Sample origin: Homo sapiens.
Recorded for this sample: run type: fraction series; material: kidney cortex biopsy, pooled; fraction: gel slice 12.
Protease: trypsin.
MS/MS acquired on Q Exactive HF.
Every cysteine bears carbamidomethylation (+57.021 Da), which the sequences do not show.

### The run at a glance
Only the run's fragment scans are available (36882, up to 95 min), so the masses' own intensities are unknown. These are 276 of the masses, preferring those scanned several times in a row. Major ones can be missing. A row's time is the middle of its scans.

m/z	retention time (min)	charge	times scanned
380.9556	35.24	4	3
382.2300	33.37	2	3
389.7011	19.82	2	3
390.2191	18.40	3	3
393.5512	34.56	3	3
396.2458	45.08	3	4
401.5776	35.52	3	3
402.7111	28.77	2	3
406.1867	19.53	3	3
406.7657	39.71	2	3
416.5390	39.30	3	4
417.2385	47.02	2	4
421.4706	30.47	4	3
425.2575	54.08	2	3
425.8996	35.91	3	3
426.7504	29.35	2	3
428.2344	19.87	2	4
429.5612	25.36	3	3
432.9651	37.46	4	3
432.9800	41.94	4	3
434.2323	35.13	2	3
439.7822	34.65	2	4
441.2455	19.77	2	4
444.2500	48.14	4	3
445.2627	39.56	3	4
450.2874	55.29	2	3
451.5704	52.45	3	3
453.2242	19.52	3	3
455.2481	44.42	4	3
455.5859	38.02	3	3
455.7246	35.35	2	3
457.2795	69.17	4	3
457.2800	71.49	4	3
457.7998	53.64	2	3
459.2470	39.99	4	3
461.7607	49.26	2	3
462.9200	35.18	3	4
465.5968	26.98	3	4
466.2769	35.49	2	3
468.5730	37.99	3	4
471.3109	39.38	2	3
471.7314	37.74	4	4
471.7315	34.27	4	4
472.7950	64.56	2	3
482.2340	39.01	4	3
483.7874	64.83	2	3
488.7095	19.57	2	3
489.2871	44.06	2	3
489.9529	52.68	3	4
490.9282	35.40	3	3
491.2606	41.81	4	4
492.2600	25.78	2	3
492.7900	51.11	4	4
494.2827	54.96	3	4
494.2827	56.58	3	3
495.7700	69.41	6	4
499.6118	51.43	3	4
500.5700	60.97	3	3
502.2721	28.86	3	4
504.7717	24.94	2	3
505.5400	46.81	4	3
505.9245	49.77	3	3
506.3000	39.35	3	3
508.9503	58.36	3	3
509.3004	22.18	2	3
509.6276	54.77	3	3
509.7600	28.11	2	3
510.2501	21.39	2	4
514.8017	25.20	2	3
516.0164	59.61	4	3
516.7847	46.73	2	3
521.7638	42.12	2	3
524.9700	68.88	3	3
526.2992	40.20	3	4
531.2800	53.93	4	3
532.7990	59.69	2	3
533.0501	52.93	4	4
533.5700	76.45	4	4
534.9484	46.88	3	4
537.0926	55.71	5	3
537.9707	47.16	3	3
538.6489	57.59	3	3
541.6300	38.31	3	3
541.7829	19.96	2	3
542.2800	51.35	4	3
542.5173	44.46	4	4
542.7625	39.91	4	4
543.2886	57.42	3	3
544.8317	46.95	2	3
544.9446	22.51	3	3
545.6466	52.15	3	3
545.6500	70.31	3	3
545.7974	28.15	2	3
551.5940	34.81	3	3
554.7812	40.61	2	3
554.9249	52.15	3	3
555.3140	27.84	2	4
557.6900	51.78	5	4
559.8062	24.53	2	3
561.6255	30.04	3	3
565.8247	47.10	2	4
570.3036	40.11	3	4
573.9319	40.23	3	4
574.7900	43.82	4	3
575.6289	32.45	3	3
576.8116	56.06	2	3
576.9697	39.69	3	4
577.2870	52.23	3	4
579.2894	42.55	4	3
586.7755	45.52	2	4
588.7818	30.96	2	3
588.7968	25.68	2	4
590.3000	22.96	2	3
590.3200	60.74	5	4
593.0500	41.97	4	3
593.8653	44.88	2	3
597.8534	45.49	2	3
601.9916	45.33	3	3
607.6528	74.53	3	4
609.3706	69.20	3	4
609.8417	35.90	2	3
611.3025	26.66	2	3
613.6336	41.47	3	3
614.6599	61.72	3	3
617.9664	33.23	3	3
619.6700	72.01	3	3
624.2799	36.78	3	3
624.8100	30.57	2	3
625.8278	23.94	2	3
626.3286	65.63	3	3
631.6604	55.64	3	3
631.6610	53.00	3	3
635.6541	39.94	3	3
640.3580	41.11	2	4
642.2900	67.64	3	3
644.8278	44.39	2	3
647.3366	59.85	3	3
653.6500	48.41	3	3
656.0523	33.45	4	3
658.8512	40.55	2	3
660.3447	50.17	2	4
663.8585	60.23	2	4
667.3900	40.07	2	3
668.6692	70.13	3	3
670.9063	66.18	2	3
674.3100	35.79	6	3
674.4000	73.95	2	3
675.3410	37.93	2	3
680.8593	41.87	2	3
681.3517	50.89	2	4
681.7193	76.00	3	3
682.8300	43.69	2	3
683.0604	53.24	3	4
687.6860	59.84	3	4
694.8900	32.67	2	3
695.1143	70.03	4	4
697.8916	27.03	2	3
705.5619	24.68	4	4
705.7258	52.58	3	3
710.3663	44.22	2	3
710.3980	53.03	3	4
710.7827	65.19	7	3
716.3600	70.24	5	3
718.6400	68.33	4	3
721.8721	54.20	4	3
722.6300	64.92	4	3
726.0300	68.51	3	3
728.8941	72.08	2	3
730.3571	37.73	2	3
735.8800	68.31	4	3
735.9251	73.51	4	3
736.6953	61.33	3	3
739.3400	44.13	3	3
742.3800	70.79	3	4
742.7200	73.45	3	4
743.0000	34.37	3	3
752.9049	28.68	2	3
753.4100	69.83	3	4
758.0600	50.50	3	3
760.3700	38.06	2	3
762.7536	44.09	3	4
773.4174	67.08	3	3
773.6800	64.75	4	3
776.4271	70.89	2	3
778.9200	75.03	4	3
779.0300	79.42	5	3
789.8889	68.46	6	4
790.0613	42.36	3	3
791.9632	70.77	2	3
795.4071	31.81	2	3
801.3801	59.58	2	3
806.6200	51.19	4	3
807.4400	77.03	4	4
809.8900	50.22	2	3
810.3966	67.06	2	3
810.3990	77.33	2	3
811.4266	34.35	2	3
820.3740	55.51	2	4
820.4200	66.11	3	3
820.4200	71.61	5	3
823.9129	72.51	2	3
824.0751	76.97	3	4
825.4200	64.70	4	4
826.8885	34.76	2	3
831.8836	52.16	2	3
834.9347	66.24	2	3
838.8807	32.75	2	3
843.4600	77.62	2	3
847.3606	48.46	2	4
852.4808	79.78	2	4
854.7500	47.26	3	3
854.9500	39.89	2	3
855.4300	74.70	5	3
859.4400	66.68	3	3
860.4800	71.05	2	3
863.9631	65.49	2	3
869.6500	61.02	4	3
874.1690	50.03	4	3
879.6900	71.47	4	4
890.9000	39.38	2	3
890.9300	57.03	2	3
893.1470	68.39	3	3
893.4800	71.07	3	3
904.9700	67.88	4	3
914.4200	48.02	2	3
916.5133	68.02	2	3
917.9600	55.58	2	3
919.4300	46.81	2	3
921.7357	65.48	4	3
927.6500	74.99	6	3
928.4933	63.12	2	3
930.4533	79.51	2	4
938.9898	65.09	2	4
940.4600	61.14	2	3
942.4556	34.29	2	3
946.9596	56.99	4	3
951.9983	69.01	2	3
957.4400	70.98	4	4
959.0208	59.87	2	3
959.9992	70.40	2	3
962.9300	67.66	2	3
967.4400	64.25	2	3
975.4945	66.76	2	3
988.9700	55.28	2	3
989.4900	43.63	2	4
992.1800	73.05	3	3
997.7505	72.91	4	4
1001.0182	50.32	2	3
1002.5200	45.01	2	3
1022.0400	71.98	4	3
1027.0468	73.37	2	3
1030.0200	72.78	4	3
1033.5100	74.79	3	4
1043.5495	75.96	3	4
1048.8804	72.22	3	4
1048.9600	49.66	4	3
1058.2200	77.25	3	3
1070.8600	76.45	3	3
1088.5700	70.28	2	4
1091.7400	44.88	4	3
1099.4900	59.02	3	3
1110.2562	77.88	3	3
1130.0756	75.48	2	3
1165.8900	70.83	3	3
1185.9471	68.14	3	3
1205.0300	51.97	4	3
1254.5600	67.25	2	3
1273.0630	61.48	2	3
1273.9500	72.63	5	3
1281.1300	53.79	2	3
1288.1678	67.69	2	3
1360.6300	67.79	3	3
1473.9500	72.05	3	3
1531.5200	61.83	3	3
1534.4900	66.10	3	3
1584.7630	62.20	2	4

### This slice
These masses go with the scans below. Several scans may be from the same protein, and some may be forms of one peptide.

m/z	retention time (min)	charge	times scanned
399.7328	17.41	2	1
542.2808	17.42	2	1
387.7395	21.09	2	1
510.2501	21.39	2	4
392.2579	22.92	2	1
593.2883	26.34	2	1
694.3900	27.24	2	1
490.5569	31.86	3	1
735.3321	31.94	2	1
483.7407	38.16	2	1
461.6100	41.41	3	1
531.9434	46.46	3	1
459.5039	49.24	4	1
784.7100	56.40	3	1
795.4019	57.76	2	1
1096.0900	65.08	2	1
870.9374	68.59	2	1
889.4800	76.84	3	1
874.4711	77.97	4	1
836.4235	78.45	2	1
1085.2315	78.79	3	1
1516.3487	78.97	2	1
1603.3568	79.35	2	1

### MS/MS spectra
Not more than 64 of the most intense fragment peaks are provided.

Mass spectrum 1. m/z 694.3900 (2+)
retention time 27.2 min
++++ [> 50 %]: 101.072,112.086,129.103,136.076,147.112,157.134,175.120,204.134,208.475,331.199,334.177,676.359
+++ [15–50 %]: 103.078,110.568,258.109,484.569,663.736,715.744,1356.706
Marked peaks: -
Proposed peptide: no confident match

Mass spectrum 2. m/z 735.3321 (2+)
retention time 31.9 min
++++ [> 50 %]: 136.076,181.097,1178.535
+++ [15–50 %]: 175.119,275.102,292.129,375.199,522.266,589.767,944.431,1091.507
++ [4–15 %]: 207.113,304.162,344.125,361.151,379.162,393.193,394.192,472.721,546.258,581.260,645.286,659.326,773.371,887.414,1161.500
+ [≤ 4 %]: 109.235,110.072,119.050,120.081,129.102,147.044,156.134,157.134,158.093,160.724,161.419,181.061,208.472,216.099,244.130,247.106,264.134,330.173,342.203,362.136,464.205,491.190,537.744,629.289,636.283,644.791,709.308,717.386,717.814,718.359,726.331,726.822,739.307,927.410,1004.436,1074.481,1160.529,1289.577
Marked peaks:
- 175.119: y1
- 304.162: y2
- 375.199: y3
- 522.266: y4
- 659.326: y5
- 773.371: y6
- 887.414: y7
- 944.431: y8
- 472.721: y8^2
- 1091.507: y9
- 546.258: y9^2
- 1178.535: y10
- 589.767: y10^2
- 292.129: b2
- 379.162: b3
- 158.093: y1-NH3
- 927.410: y8-NH3
- 464.205: y8-NH3^2
- 1074.481: y9-NH3
- 537.744: y9-NH3^2
- 1160.529: y10-H2O
- 1161.500: y10-NH3
- 581.260: y10-NH3^2
- 1289.577: y11-NH3
- 644.791: y11-H2O^2
- 645.286: y11-NH3^2
- 275.102: b2-NH3
- 361.151: b3-H2O
- 362.136: b3-NH3
- 264.134: a2
- 726.331: p-H2O^2
- 726.822: p-NH3^2
- 216.099: int(QS)
- 110.072: imm(H)
- 120.081: imm(F)
- 136.076: imm(Y)
Proposed peptide: YQSFGNNHFAER
ID confidence: 99%
Other possibilities: none close
From: UDP-glucuronosyltransferase 1A6 (UGT1A6, P19224)

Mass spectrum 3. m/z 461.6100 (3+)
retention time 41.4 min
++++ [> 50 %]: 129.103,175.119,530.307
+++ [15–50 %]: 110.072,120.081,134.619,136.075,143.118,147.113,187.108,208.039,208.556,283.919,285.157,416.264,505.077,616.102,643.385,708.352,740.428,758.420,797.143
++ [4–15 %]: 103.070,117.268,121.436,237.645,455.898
Marked peaks:
- 175.119: y1
- 416.264: y3
- 530.307: y4
- 643.385: y5
- 758.420: y6
- 740.428: b7
- 285.157: int(VQG)
Proposed peptide: KVVQGIDLNQIR
ID confidence: 90%
Other possibilities: none close
From: FGGY carbohydrate kinase domain-containing protein (FGGY, Q96C11)

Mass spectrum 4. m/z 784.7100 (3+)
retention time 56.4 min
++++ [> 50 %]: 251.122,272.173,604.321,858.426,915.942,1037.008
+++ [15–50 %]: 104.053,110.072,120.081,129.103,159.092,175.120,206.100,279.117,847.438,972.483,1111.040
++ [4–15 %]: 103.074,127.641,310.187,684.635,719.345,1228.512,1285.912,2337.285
Marked peaks:
- 175.120: y1
- 604.321: y5
- 719.345: y6
- 847.438: y7
- 858.426: y14^2
- 915.942: y15^2
- 972.483: y16^2
- 1037.008: y17^2
- 279.117: b2
- 251.122: a2
- 104.053: imm(M)
- 120.081: imm(F)
Proposed peptide: MFEIDYSRDSFLKDGQPFR picked at isotope +1
ID confidence: 90%
Other possibilities: none close
From: Beta-galactosidase (GLB1, P16278)

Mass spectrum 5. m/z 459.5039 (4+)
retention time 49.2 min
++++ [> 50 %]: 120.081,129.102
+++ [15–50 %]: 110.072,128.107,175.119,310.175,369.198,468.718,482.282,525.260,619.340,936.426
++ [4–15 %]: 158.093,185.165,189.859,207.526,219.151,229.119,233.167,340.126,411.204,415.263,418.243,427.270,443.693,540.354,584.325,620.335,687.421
Marked peaks:
- 175.119: y1
- 369.198: y3
- 482.282: y4
- 619.340: y5
- 310.175: y5^2
- 411.204: y7^2
- 936.426: y8
- 468.718: y8^2
- 525.260: y9^2
- 540.354: b6
- 687.421: b7
- 158.093: y1-NH3
- 229.119: int(ID)
- 340.126: int(SDH)
- 110.072: imm(H)
- 120.081: imm(F)
Proposed peptide: LKGLGAFVIDSDHLGHR
ID confidence: 98%
Other possibilities: none close
From: Bifunctional coenzyme A synthase (COASY, Q13057)

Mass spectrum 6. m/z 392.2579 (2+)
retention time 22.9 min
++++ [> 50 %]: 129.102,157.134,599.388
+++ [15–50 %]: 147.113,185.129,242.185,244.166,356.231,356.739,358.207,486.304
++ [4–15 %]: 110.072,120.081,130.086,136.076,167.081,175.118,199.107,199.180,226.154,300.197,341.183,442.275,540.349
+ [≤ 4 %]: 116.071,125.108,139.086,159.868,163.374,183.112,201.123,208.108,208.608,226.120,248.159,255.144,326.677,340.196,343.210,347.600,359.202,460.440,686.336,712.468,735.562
Marked peaks:
- 147.113: y1
- 244.166: y2
- 358.207: y3
- 486.304: y4
- 599.388: y5
- 300.197: y5^2
- 712.468: y6
- 356.739: y6^2
- 185.129: b2
- 540.349: b5
- 129.102: y1-H2O
- 130.086: y1-NH3
- 226.154: y2-H2O
- 340.196: y3-H2O
- 341.183: y3-NH3
- 157.134: a2
- 242.185: int(LK)
- 356.231: int(LKN)
Proposed peptide: ALLKNPK
ID confidence: 99%
Other possibilities: none close
From: ATP-binding cassette sub-family B member 10, mitochondrial (ABCB10, Q9NRK6)

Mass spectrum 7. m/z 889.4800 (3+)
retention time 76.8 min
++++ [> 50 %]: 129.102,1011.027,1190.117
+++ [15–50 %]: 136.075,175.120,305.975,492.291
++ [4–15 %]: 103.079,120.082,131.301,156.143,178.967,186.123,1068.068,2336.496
Marked peaks:
- 175.120: y1
- 492.291: y4
- 1011.027: y17^2
- 1068.068: y18^2
- 1190.117: y20^2
- 186.123: int(GK)
- 120.082: imm(F)
- 136.075: imm(Y)
Proposed peptide: TGKPFNPLLGETYELIREDLGFR picked at isotope +1
ID confidence: 60%
Other possibilities: none close
From: Oxysterol-binding protein-related protein 2 (OSBPL2, Q9H1P3), if the peptide is right

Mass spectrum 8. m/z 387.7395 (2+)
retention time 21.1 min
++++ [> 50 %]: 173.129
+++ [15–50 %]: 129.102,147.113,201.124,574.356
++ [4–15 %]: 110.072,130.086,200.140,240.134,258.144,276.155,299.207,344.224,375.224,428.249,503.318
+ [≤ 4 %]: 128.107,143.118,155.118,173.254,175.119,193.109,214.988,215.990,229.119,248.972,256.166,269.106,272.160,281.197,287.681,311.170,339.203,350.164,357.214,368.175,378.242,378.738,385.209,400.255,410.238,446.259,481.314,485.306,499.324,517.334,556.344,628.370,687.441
Marked peaks:
- 147.113: y1
- 276.155: y2
- 375.224: y3
- 503.318: y4
- 574.356: y5
- 287.681: y5^2
- 687.441: y6
- 344.224: y6^2
- 201.124: b2
- 272.160: b3
- 400.255: b4
- 499.324: b5
- 628.370: b6
- 129.102: y1-H2O
- 130.086: y1-NH3
- 258.144: y2-H2O
- 357.214: y3-H2O
- 485.306: y4-H2O
- 556.344: y5-H2O
- 481.314: b5-H2O
- 173.129: a2
- 378.738: p-H2O^2
- 200.140: int(AK)
- 229.119: int(VE)
- 299.207: int(AKV)
- 428.249: int(AKVE)
Proposed peptide: SLAKVEK
ID confidence: 99%
Other possibilities: none close
From: Antithrombin-III (SERPINC1, P01008)

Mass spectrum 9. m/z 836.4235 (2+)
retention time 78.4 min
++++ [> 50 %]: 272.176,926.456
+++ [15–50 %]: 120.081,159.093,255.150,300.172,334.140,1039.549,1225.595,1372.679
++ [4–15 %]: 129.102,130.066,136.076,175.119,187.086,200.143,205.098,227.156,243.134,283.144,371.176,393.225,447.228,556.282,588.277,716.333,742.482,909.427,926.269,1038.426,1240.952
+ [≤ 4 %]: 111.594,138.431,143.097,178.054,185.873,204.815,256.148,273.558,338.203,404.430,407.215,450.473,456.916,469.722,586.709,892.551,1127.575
Marked peaks:
- 175.119: y1
- 393.225: y3
- 556.282: y4
- 926.456: y7
- 1039.549: y8
- 1225.595: y10
- 1372.679: y11
- 300.172: b2
- 909.427: y7-NH3
- 272.176: a2
- 205.098: int(FG)
- 243.134: int(EL)
- 334.140: int(FGE)
- 371.176: int(PLC)
- 447.228: int(LFGE)
- 120.081: imm(F)
- 136.076: imm(Y)
- 159.093: imm(W)
Proposed peptide: WLFGELPLCYFAR
ID confidence: 99%
Other possibilities: none close
From: TBC1 domain family member 24 (TBC1D24, Q9ULP9)

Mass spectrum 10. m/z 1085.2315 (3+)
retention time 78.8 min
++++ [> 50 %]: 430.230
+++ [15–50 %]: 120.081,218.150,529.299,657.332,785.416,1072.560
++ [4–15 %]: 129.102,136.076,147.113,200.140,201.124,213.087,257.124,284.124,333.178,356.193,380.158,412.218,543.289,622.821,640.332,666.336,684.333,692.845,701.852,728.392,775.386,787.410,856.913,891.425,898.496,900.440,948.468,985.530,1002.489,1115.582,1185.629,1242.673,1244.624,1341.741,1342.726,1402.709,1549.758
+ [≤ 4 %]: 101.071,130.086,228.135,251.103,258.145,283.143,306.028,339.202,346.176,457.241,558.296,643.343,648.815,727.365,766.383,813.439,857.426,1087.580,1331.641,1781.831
Marked peaks:
- 147.113: y1
- 218.150: y2
- 333.178: y3
- 430.230: y4
- 529.299: y5
- 728.392: y7
- 785.416: y8
- 898.496: y9
- 985.530: y10
- 1072.560: y11
- 1185.629: y12
- 1242.673: y13
- 1341.741: y14
- 543.289: b5
- 640.332: b6
- 787.410: b7
- 1002.489: b9
- 1115.582: b10
- 558.296: b10^2
- 1244.624: b11
- 622.821: b11^2
- 1331.641: b12
- 666.336: b12^2
- 1402.709: b13
- 701.852: b13^2
- 1549.758: b14
- 775.386: b14^2
- 856.913: b15^2
- 900.440: b16^2
- 129.102: y1-H2O
- 130.086: y1-NH3
- 200.140: y2-H2O
- 201.124: y2-NH3
- 412.218: y4-H2O
- 356.193: y7-NH3^2
- 657.332: b12-H2O^2
- 692.845: b13-H2O^2
- 766.383: b14-H2O^2
- 1781.831: b16-H2O
- 891.425: b16-H2O^2
- 948.468: b17-NH3^2
- 213.087: int(PD)
- 228.135: int(NL)
- 251.103: int(YS)
- 257.124: int(GAQ)
- 258.145: int(GLS)
- 284.124: int(PDA)
- 346.176: int(PFT)
- 101.071: imm(Q)
- 120.081: imm(F)
- 136.076: imm(Y)
Proposed peptide: ASLDRPFTNLESAFYSIVGLSSLGAQVPDAK
ID confidence: 99%
Other possibilities: none close
From: Dolichyl-diphosphooligosaccharide--protein glycosyltransferase subunit 2 (RPN2, P04844)

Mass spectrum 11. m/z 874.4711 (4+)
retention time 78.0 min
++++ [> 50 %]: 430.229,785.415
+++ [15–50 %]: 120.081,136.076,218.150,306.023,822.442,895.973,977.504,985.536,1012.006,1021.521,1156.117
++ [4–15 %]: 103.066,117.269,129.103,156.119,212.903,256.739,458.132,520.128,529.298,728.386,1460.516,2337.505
Against scan 10, the neutral mass is about 241.18 Da heavier. Shared peaks include scan 10's y2, y4, y5, y7, y8 and y10. Shifted by that mass, divided by the ion's charge: scan 10's b13^2 to 822.442 (b15^2 here), b14^2 to 895.973 (b16^2 here), b15^2 to 977.504 (b17^2 here).
Marked peaks:
- 218.150: y2
- 430.229: y4
- 529.298: y5
- 728.386: y7
- 785.415: y8
- 985.536: y10
- 822.442: b15^2
- 895.973: b16^2
- 977.504: b17^2
- 129.103: y1-H2O
- 1012.006: b18-H2O^2
- 120.081: imm(F)
- 136.076: imm(Y)
Proposed peptide: LKASLDRPFTNLESAFYSIVGLSSLGAQVPDAK
ID confidence: 90%
Other possibilities: none close
From: Dolichyl-diphosphooligosaccharide--protein glycosyltransferase subunit 2 (RPN2, P04844)

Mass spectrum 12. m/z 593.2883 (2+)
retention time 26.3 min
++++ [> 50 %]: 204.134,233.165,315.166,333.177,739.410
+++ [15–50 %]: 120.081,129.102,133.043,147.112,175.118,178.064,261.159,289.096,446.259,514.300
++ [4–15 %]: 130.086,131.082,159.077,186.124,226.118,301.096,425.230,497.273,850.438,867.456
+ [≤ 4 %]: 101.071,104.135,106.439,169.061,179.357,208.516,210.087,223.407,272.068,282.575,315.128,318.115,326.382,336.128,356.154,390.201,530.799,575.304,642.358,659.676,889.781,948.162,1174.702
Marked peaks:
- 175.118: y1
- 514.300: y4
- 642.358: y5
- 739.410: y6
- 159.077: b2
- 497.273: y4-NH3
- 850.438: y7-NH3
- 425.230: y7-H2O^2
- 301.096: b3-H2O
- 131.082: a2
- 101.071: imm(Q)
- 133.043: imm(C(cam))
Proposed peptide: ASCQPQPLER
ID confidence: 99%
Other possibilities: none close
From: Oxysterol-binding protein-related protein 2 (OSBPL2, Q9H1P3)

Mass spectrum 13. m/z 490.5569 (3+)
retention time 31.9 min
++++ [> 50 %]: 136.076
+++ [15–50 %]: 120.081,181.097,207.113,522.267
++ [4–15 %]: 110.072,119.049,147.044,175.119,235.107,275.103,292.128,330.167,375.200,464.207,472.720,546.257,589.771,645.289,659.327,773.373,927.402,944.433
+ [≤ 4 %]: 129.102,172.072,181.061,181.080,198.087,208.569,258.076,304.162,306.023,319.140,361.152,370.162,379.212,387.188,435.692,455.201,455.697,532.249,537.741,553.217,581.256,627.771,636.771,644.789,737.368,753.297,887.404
The same neutral mass as scan 2, in a different charge state and at about the same time. Recurring here: that scan's y4, y5, y6, y7, y8, y8^2, y9^2 and y10^2.
Marked peaks:
- 175.119: y1
- 304.162: y2
- 375.200: y3
- 522.267: y4
- 659.327: y5
- 330.167: y5^2
- 773.373: y6
- 387.188: y6^2
- 887.404: y7
- 944.433: y8
- 472.720: y8^2
- 546.257: y9^2
- 589.771: y10^2
- 292.128: b2
- 435.692: y7-NH3^2
- 927.402: y8-NH3
- 464.207: y8-NH3^2
- 537.741: y9-NH3^2
- 581.256: y10-NH3^2
- 644.789: y11-H2O^2
- 645.289: y11-NH3^2
- 275.103: b2-NH3
- 361.152: b3-H2O
- 172.072: int(GN)
- 207.113: int(SF-CO)
- 235.107: int(SF)
- 319.140: int(FGN)
- 110.072: imm(H)
- 120.081: imm(F)
- 136.076: imm(Y)
Proposed peptide: YQSFGNNHFAER
ID confidence: 99%
Other possibilities: none close
From: UDP-glucuronosyltransferase 1A6 (UGT1A6, P19224)

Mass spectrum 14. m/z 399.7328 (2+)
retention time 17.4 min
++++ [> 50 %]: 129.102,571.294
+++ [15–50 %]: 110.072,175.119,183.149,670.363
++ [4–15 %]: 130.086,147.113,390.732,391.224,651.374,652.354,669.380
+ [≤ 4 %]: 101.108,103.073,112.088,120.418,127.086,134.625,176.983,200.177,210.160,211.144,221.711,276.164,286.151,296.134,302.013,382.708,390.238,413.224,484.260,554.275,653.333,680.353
Marked peaks:
- 175.119: y1
- 276.164: y2
- 413.224: y3
- 484.260: y4
- 571.294: y5
- 286.151: y5^2
- 670.363: y6
- 652.354: y6-H2O
- 653.333: y6-NH3
- 210.160: b2-H2O
- 211.144: b2-NH3
- 101.108: a1
- 200.177: a2
- 390.732: p-H2O^2
- 391.224: p-NH3^2
- 296.134: int(SAH)
- 110.072: imm(H)
- 112.088: imm(R-NH3)
Proposed peptide: KVSAHTR
ID confidence: 99%
Other possibilities: none close
From: Caveolae-associated protein 2 (CAVIN2, O95810)

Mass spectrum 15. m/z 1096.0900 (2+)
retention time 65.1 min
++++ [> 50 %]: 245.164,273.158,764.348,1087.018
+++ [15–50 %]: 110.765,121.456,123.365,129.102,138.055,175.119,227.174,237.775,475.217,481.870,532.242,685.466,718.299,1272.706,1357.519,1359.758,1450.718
Marked peaks: -
Proposed peptide: no confident match

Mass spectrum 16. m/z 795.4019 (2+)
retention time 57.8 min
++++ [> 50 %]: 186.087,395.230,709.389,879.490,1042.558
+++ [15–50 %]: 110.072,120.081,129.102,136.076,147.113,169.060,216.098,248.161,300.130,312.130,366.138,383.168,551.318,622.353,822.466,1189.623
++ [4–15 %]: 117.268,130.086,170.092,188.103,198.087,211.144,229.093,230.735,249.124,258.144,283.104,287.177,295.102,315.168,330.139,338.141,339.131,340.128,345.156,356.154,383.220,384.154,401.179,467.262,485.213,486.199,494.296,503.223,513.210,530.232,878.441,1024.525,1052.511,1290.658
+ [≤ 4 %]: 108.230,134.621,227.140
Marked peaks:
- 147.113: y1
- 248.161: y2
- 395.230: y3
- 494.296: y4
- 551.318: y5
- 622.353: y6
- 709.389: y7
- 822.466: y8
- 879.490: y9
- 1042.558: y10
- 1189.623: y11
- 1290.658: y12
- 186.087: b2
- 300.130: b3
- 401.179: b4
- 129.102: y1-H2O
- 130.086: y1-NH3
- 169.060: b2-NH3
- 283.104: b3-NH3
- 383.168: b4-H2O
- 384.154: b4-NH3
- 530.232: b5-H2O
- 188.103: int(NT-CO)
- 198.087: int(NT-H2O)
- 216.098: int(NT)
- 229.093: int(NN)
- 249.124: int(TF)
- 258.144: int(GLS)
- 312.130: int(NNT-H2O)
- 315.168: int(SAGV)
- 330.139: int(NNT)
- 120.081: imm(F)
- 136.076: imm(Y)
Proposed peptide: ANNTFYGLSAGVFTK
ID confidence: 99%
Other possibilities: none close
From: Aldehyde dehydrogenase 1A1 (ALDH1A1, P00352)

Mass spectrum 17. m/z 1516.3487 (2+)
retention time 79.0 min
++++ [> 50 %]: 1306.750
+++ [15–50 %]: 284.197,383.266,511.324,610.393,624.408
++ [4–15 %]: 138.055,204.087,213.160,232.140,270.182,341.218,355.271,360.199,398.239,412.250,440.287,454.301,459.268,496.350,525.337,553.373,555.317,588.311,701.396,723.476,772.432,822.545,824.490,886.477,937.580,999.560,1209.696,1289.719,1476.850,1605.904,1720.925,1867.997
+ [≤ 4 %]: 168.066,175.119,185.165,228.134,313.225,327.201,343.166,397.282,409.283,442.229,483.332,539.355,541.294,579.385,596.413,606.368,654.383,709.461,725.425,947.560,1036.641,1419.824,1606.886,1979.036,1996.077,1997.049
Marked peaks:
- 175.119: y1
- 232.140: y2
- 360.199: y3
- 459.268: y4
- 588.311: y5
- 701.396: y6
- 772.432: y7
- 886.477: y8
- 999.560: y9
- 1209.696: y11
- 1306.750: y12
- 1419.824: y13
- 1476.850: y14
- 1605.904: y15
- 1720.925: y16
- 1867.997: y17
- 213.160: b2
- 284.197: b3
- 383.266: b4
- 496.350: b5
- 553.373: b6
- 624.408: b7
- 723.476: b8
- 822.545: b9
- 937.580: b10
- 1036.641: b11
- 1289.719: y12-NH3
- 1979.036: y18-NH3
- 185.165: a2
- 355.271: a4
- 596.413: a7
- 228.134: int(VQ)
- 270.182: int(VAV)
- 327.201: int(GAVV)
- 341.218: int(ILN)
- 442.229: int(VDVQ)
Proposed peptide: IVAVIGAVVDVQFDEGLPPILNALEVQGR
ID confidence: 99%
Other possibilities: none close
From: ATP synthase F(1) complex subunit beta, mitochondrial (ATP5F1B, P06576)

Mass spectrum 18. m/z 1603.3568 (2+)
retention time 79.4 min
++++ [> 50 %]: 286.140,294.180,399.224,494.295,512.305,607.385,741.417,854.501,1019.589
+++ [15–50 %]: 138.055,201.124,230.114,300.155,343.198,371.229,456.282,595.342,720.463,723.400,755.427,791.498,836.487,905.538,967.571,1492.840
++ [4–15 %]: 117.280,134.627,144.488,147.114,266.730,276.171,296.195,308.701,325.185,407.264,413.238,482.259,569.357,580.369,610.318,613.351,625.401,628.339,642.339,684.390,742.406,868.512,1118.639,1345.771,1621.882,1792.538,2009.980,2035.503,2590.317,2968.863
Marked peaks:
- 147.114: y1
- 294.180: y2
- 407.264: y3
- 494.295: y4
- 607.385: y5
- 720.463: y6
- 791.498: y7
- 905.538: y8
- 1019.589: y9
- 1118.639: y10
- 1345.771: y12
- 1492.840: y13
- 1621.882: y14
- 2009.980: y18
- 286.140: b3
- 399.224: b4
- 512.305: b5
- 613.351: b6
- 741.417: b7
- 854.501: b8
- 967.571: b9
- 276.171: y2-H2O
- 595.342: b6-H2O
- 723.400: b7-H2O
- 836.487: b8-H2O
- 371.229: a4
- 201.124: int(LS)
- 230.114: int(TQ)
- 300.155: int(ADI)
- 325.185: int(LTQ-H2O)
- 343.198: int(LTQ)
- 413.238: int(ADIL)
- 456.282: int(ILTQ)
Proposed peptide: VADILTQLLQTDDSAEFNLVNNALLSIFK
ID confidence: 99%
Other possibilities: none close
From: Apoptosis inhibitor 5 (API5, Q9BZZ5)

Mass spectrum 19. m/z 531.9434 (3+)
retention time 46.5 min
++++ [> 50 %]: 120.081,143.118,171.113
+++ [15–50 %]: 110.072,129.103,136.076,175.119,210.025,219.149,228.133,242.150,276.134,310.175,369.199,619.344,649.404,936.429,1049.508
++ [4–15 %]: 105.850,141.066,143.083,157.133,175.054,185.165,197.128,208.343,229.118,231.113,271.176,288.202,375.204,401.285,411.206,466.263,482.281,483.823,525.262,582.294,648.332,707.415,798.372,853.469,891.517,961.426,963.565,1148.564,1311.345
Relative to scan 5, this peptide measures about 241.18 Da lighter. The peaks in common include scan 5's y1, y3, y4, y5, y5^2, y7^2, y8 and y9^2.
Marked peaks:
- 175.119: y1
- 369.199: y3
- 482.281: y4
- 619.344: y5
- 310.175: y5^2
- 411.206: y7^2
- 936.429: y8
- 1049.508: y9
- 525.262: y9^2
- 1148.564: y10
- 648.332: y11^2
- 171.113: b2
- 228.133: b3
- 143.118: a2
- 229.118: int(ID)
- 242.150: int(LGA)
- 276.134: int(GAF)
- 375.204: int(GAFV)
- 110.072: imm(H)
- 120.081: imm(F)
Proposed peptide: GLGAFVIDSDHLGHR
ID confidence: 99%
Other possibilities: none close
From: Bifunctional coenzyme A synthase (COASY, Q13057)

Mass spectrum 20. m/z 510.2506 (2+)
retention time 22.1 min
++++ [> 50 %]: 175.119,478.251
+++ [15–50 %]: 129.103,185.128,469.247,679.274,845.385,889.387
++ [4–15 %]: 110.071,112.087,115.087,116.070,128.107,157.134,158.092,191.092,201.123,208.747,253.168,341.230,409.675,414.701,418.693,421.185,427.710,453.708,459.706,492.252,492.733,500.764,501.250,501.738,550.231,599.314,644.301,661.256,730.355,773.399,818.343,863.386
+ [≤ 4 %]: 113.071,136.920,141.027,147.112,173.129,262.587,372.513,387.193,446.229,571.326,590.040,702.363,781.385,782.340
Marked peaks:
- 175.119: y1
- 421.185: y3
- 550.231: y4
- 679.274: y5
- 453.708: y7^2
- 185.128: b2
- 341.230: b3
- 599.314: b5
- 730.355: b6
- 845.385: b7
- 158.092: y1-NH3
- 661.256: y5-H2O
- 818.343: y6-NH3
- 409.675: y6-NH3^2
- 889.387: y7-NH3
- 157.134: a2
- 702.363: a6
- 501.250: p-H2O^2
- 501.738: p-NH3^2
- 112.087: imm(R-NH3)
Proposed peptide: LAREEMDR
ID confidence: 99%
Other possibilities: none close
From: Bifunctional coenzyme A synthase (COASY, Q13057)

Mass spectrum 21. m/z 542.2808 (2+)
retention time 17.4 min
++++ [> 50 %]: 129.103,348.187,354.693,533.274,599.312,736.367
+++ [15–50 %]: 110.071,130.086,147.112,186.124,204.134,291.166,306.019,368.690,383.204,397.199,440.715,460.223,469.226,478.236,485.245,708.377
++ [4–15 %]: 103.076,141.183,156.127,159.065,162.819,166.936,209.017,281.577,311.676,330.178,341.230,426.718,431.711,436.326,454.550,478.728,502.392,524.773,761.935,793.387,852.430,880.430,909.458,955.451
Marked peaks:
- 147.112: y1
- 204.134: y2
- 291.166: y3
- 348.187: y4
- 485.245: y5
- 341.230: b3
- 599.312: b5
- 736.367: b6
- 368.690: b6^2
- 793.387: b7
- 397.199: b7^2
- 880.430: b8
- 440.715: b8^2
- 469.226: b9^2
- 129.103: y1-H2O
- 130.086: y1-NH3
- 186.124: y2-H2O
- 330.178: y4-H2O
- 431.711: b8-H2O^2
- 460.223: b9-H2O^2
- 708.377: a6
- 852.430: a8
- 533.274: p-H2O^2
- 110.071: imm(H)
Proposed peptide: IAREEHGSGK
ID confidence: 99%
Other possibilities: none close
From: Elongator complex protein 3 (ELP3, Q9H9T3)

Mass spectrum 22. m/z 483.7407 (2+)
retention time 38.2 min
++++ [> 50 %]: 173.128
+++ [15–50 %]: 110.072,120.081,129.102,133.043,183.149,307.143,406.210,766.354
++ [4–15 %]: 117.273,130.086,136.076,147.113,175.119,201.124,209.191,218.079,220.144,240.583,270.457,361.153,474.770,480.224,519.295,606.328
Marked peaks:
- 147.113: y1
- 307.143: y2
- 406.210: y3
- 519.295: y4
- 606.328: y5
- 766.354: y6
- 201.124: b2
- 361.153: b3
- 129.102: y1-H2O
- 130.086: y1-NH3
- 173.128: a2
- 133.043: imm(C(cam))
Proposed peptide: SLCSLVCK
ID confidence: 99%
Other possibilities: none close
From: FGGY carbohydrate kinase domain-containing protein (FGGY, Q96C11)

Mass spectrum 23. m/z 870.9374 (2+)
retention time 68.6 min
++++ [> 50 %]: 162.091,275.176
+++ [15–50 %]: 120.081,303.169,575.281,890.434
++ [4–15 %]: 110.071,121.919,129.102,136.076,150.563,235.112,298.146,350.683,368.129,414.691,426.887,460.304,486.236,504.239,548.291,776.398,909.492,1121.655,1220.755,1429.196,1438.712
Marked peaks:
- 548.291: y5
- 776.398: y7
- 890.434: y8
- 1438.712: y13
- 303.169: b2
- 504.239: b4
- 575.281: b5
- 129.102: y1-H2O
- 486.236: b4-H2O
- 275.176: a2
- 136.076: imm(Y)
Proposed peptide: [+26.0157]-LYSNAYLNDLAGCIK
ID confidence: 40%
Other possibilities: none close
From: Aldehyde dehydrogenase 1A1 (ALDH1A1, P00352), if the peptide is right

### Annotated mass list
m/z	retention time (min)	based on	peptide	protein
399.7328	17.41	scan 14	KVSAHTR	CAVIN2
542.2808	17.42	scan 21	IAREEHGSGK	ELP3
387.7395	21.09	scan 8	SLAKVEK	SERPINC1
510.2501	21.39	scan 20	LAREEMDR	COASY
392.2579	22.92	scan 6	ALLKNPK	ABCB10
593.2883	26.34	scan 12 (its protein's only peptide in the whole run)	ASCQPQPLER	OSBPL2 (rests on one peptide)
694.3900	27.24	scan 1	not assigned	-
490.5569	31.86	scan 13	YQSFGNNHFAER	UGT1A6
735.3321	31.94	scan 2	YQSFGNNHFAER	UGT1A6
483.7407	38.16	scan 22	SLCSLVCK	FGGY
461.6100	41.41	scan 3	KVVQGIDLNQIR	FGGY
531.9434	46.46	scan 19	GLGAFVIDSDHLGHR	COASY
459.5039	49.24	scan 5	LKGLGAFVIDSDHLGHR	COASY
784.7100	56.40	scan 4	MFEIDYSRDSFLKDGQPFR picked at isotope +1	GLB1
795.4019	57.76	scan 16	ANNTFYGLSAGVFTK	ALDH1A1
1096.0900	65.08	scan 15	not assigned	-
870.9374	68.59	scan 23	[+26.0157]-LYSNAYLNDLAGCIK (only a guess)	ALDH1A1, if the peptide is right
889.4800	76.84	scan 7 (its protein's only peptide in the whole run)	TGKPFNPLLGETYELIREDLGFR picked at isotope +1 (uncertain)	OSBPL2, if the peptide is right (rests on one peptide)
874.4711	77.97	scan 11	LKASLDRPFTNLESAFYSIVGLSSLGAQVPDAK	RPN2
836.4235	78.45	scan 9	WLFGELPLCYFAR	TBC1D24
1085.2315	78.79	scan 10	ASLDRPFTNLESAFYSIVGLSSLGAQVPDAK	RPN2
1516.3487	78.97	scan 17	IVAVIGAVVDVQFDEGLPPILNALEVQGR	ATP5F1B
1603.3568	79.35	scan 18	VADILTQLLQTDDSAEFNLVNNALLSIFK	API5

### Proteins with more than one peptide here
- Scans 3 and 22: 2 peptides of FGGY carbohydrate kinase domain-containing protein (FGGY, Q96C11). These scans cover residues 68-79 and 186-193 of its 551 residues.
- Scans 5, 19 and 20: 3 peptides of Bifunctional coenzyme A synthase (COASY, Q13057). These scans cover residues 378-394 and 451-458 of its 564 residues.
- Scans 10 and 11: 2 peptides of Dolichyl-diphosphooligosaccharide--protein glycosyltransferase subunit 2 (RPN2, P04844). These scans cover residues 37-69 of its 631 residues.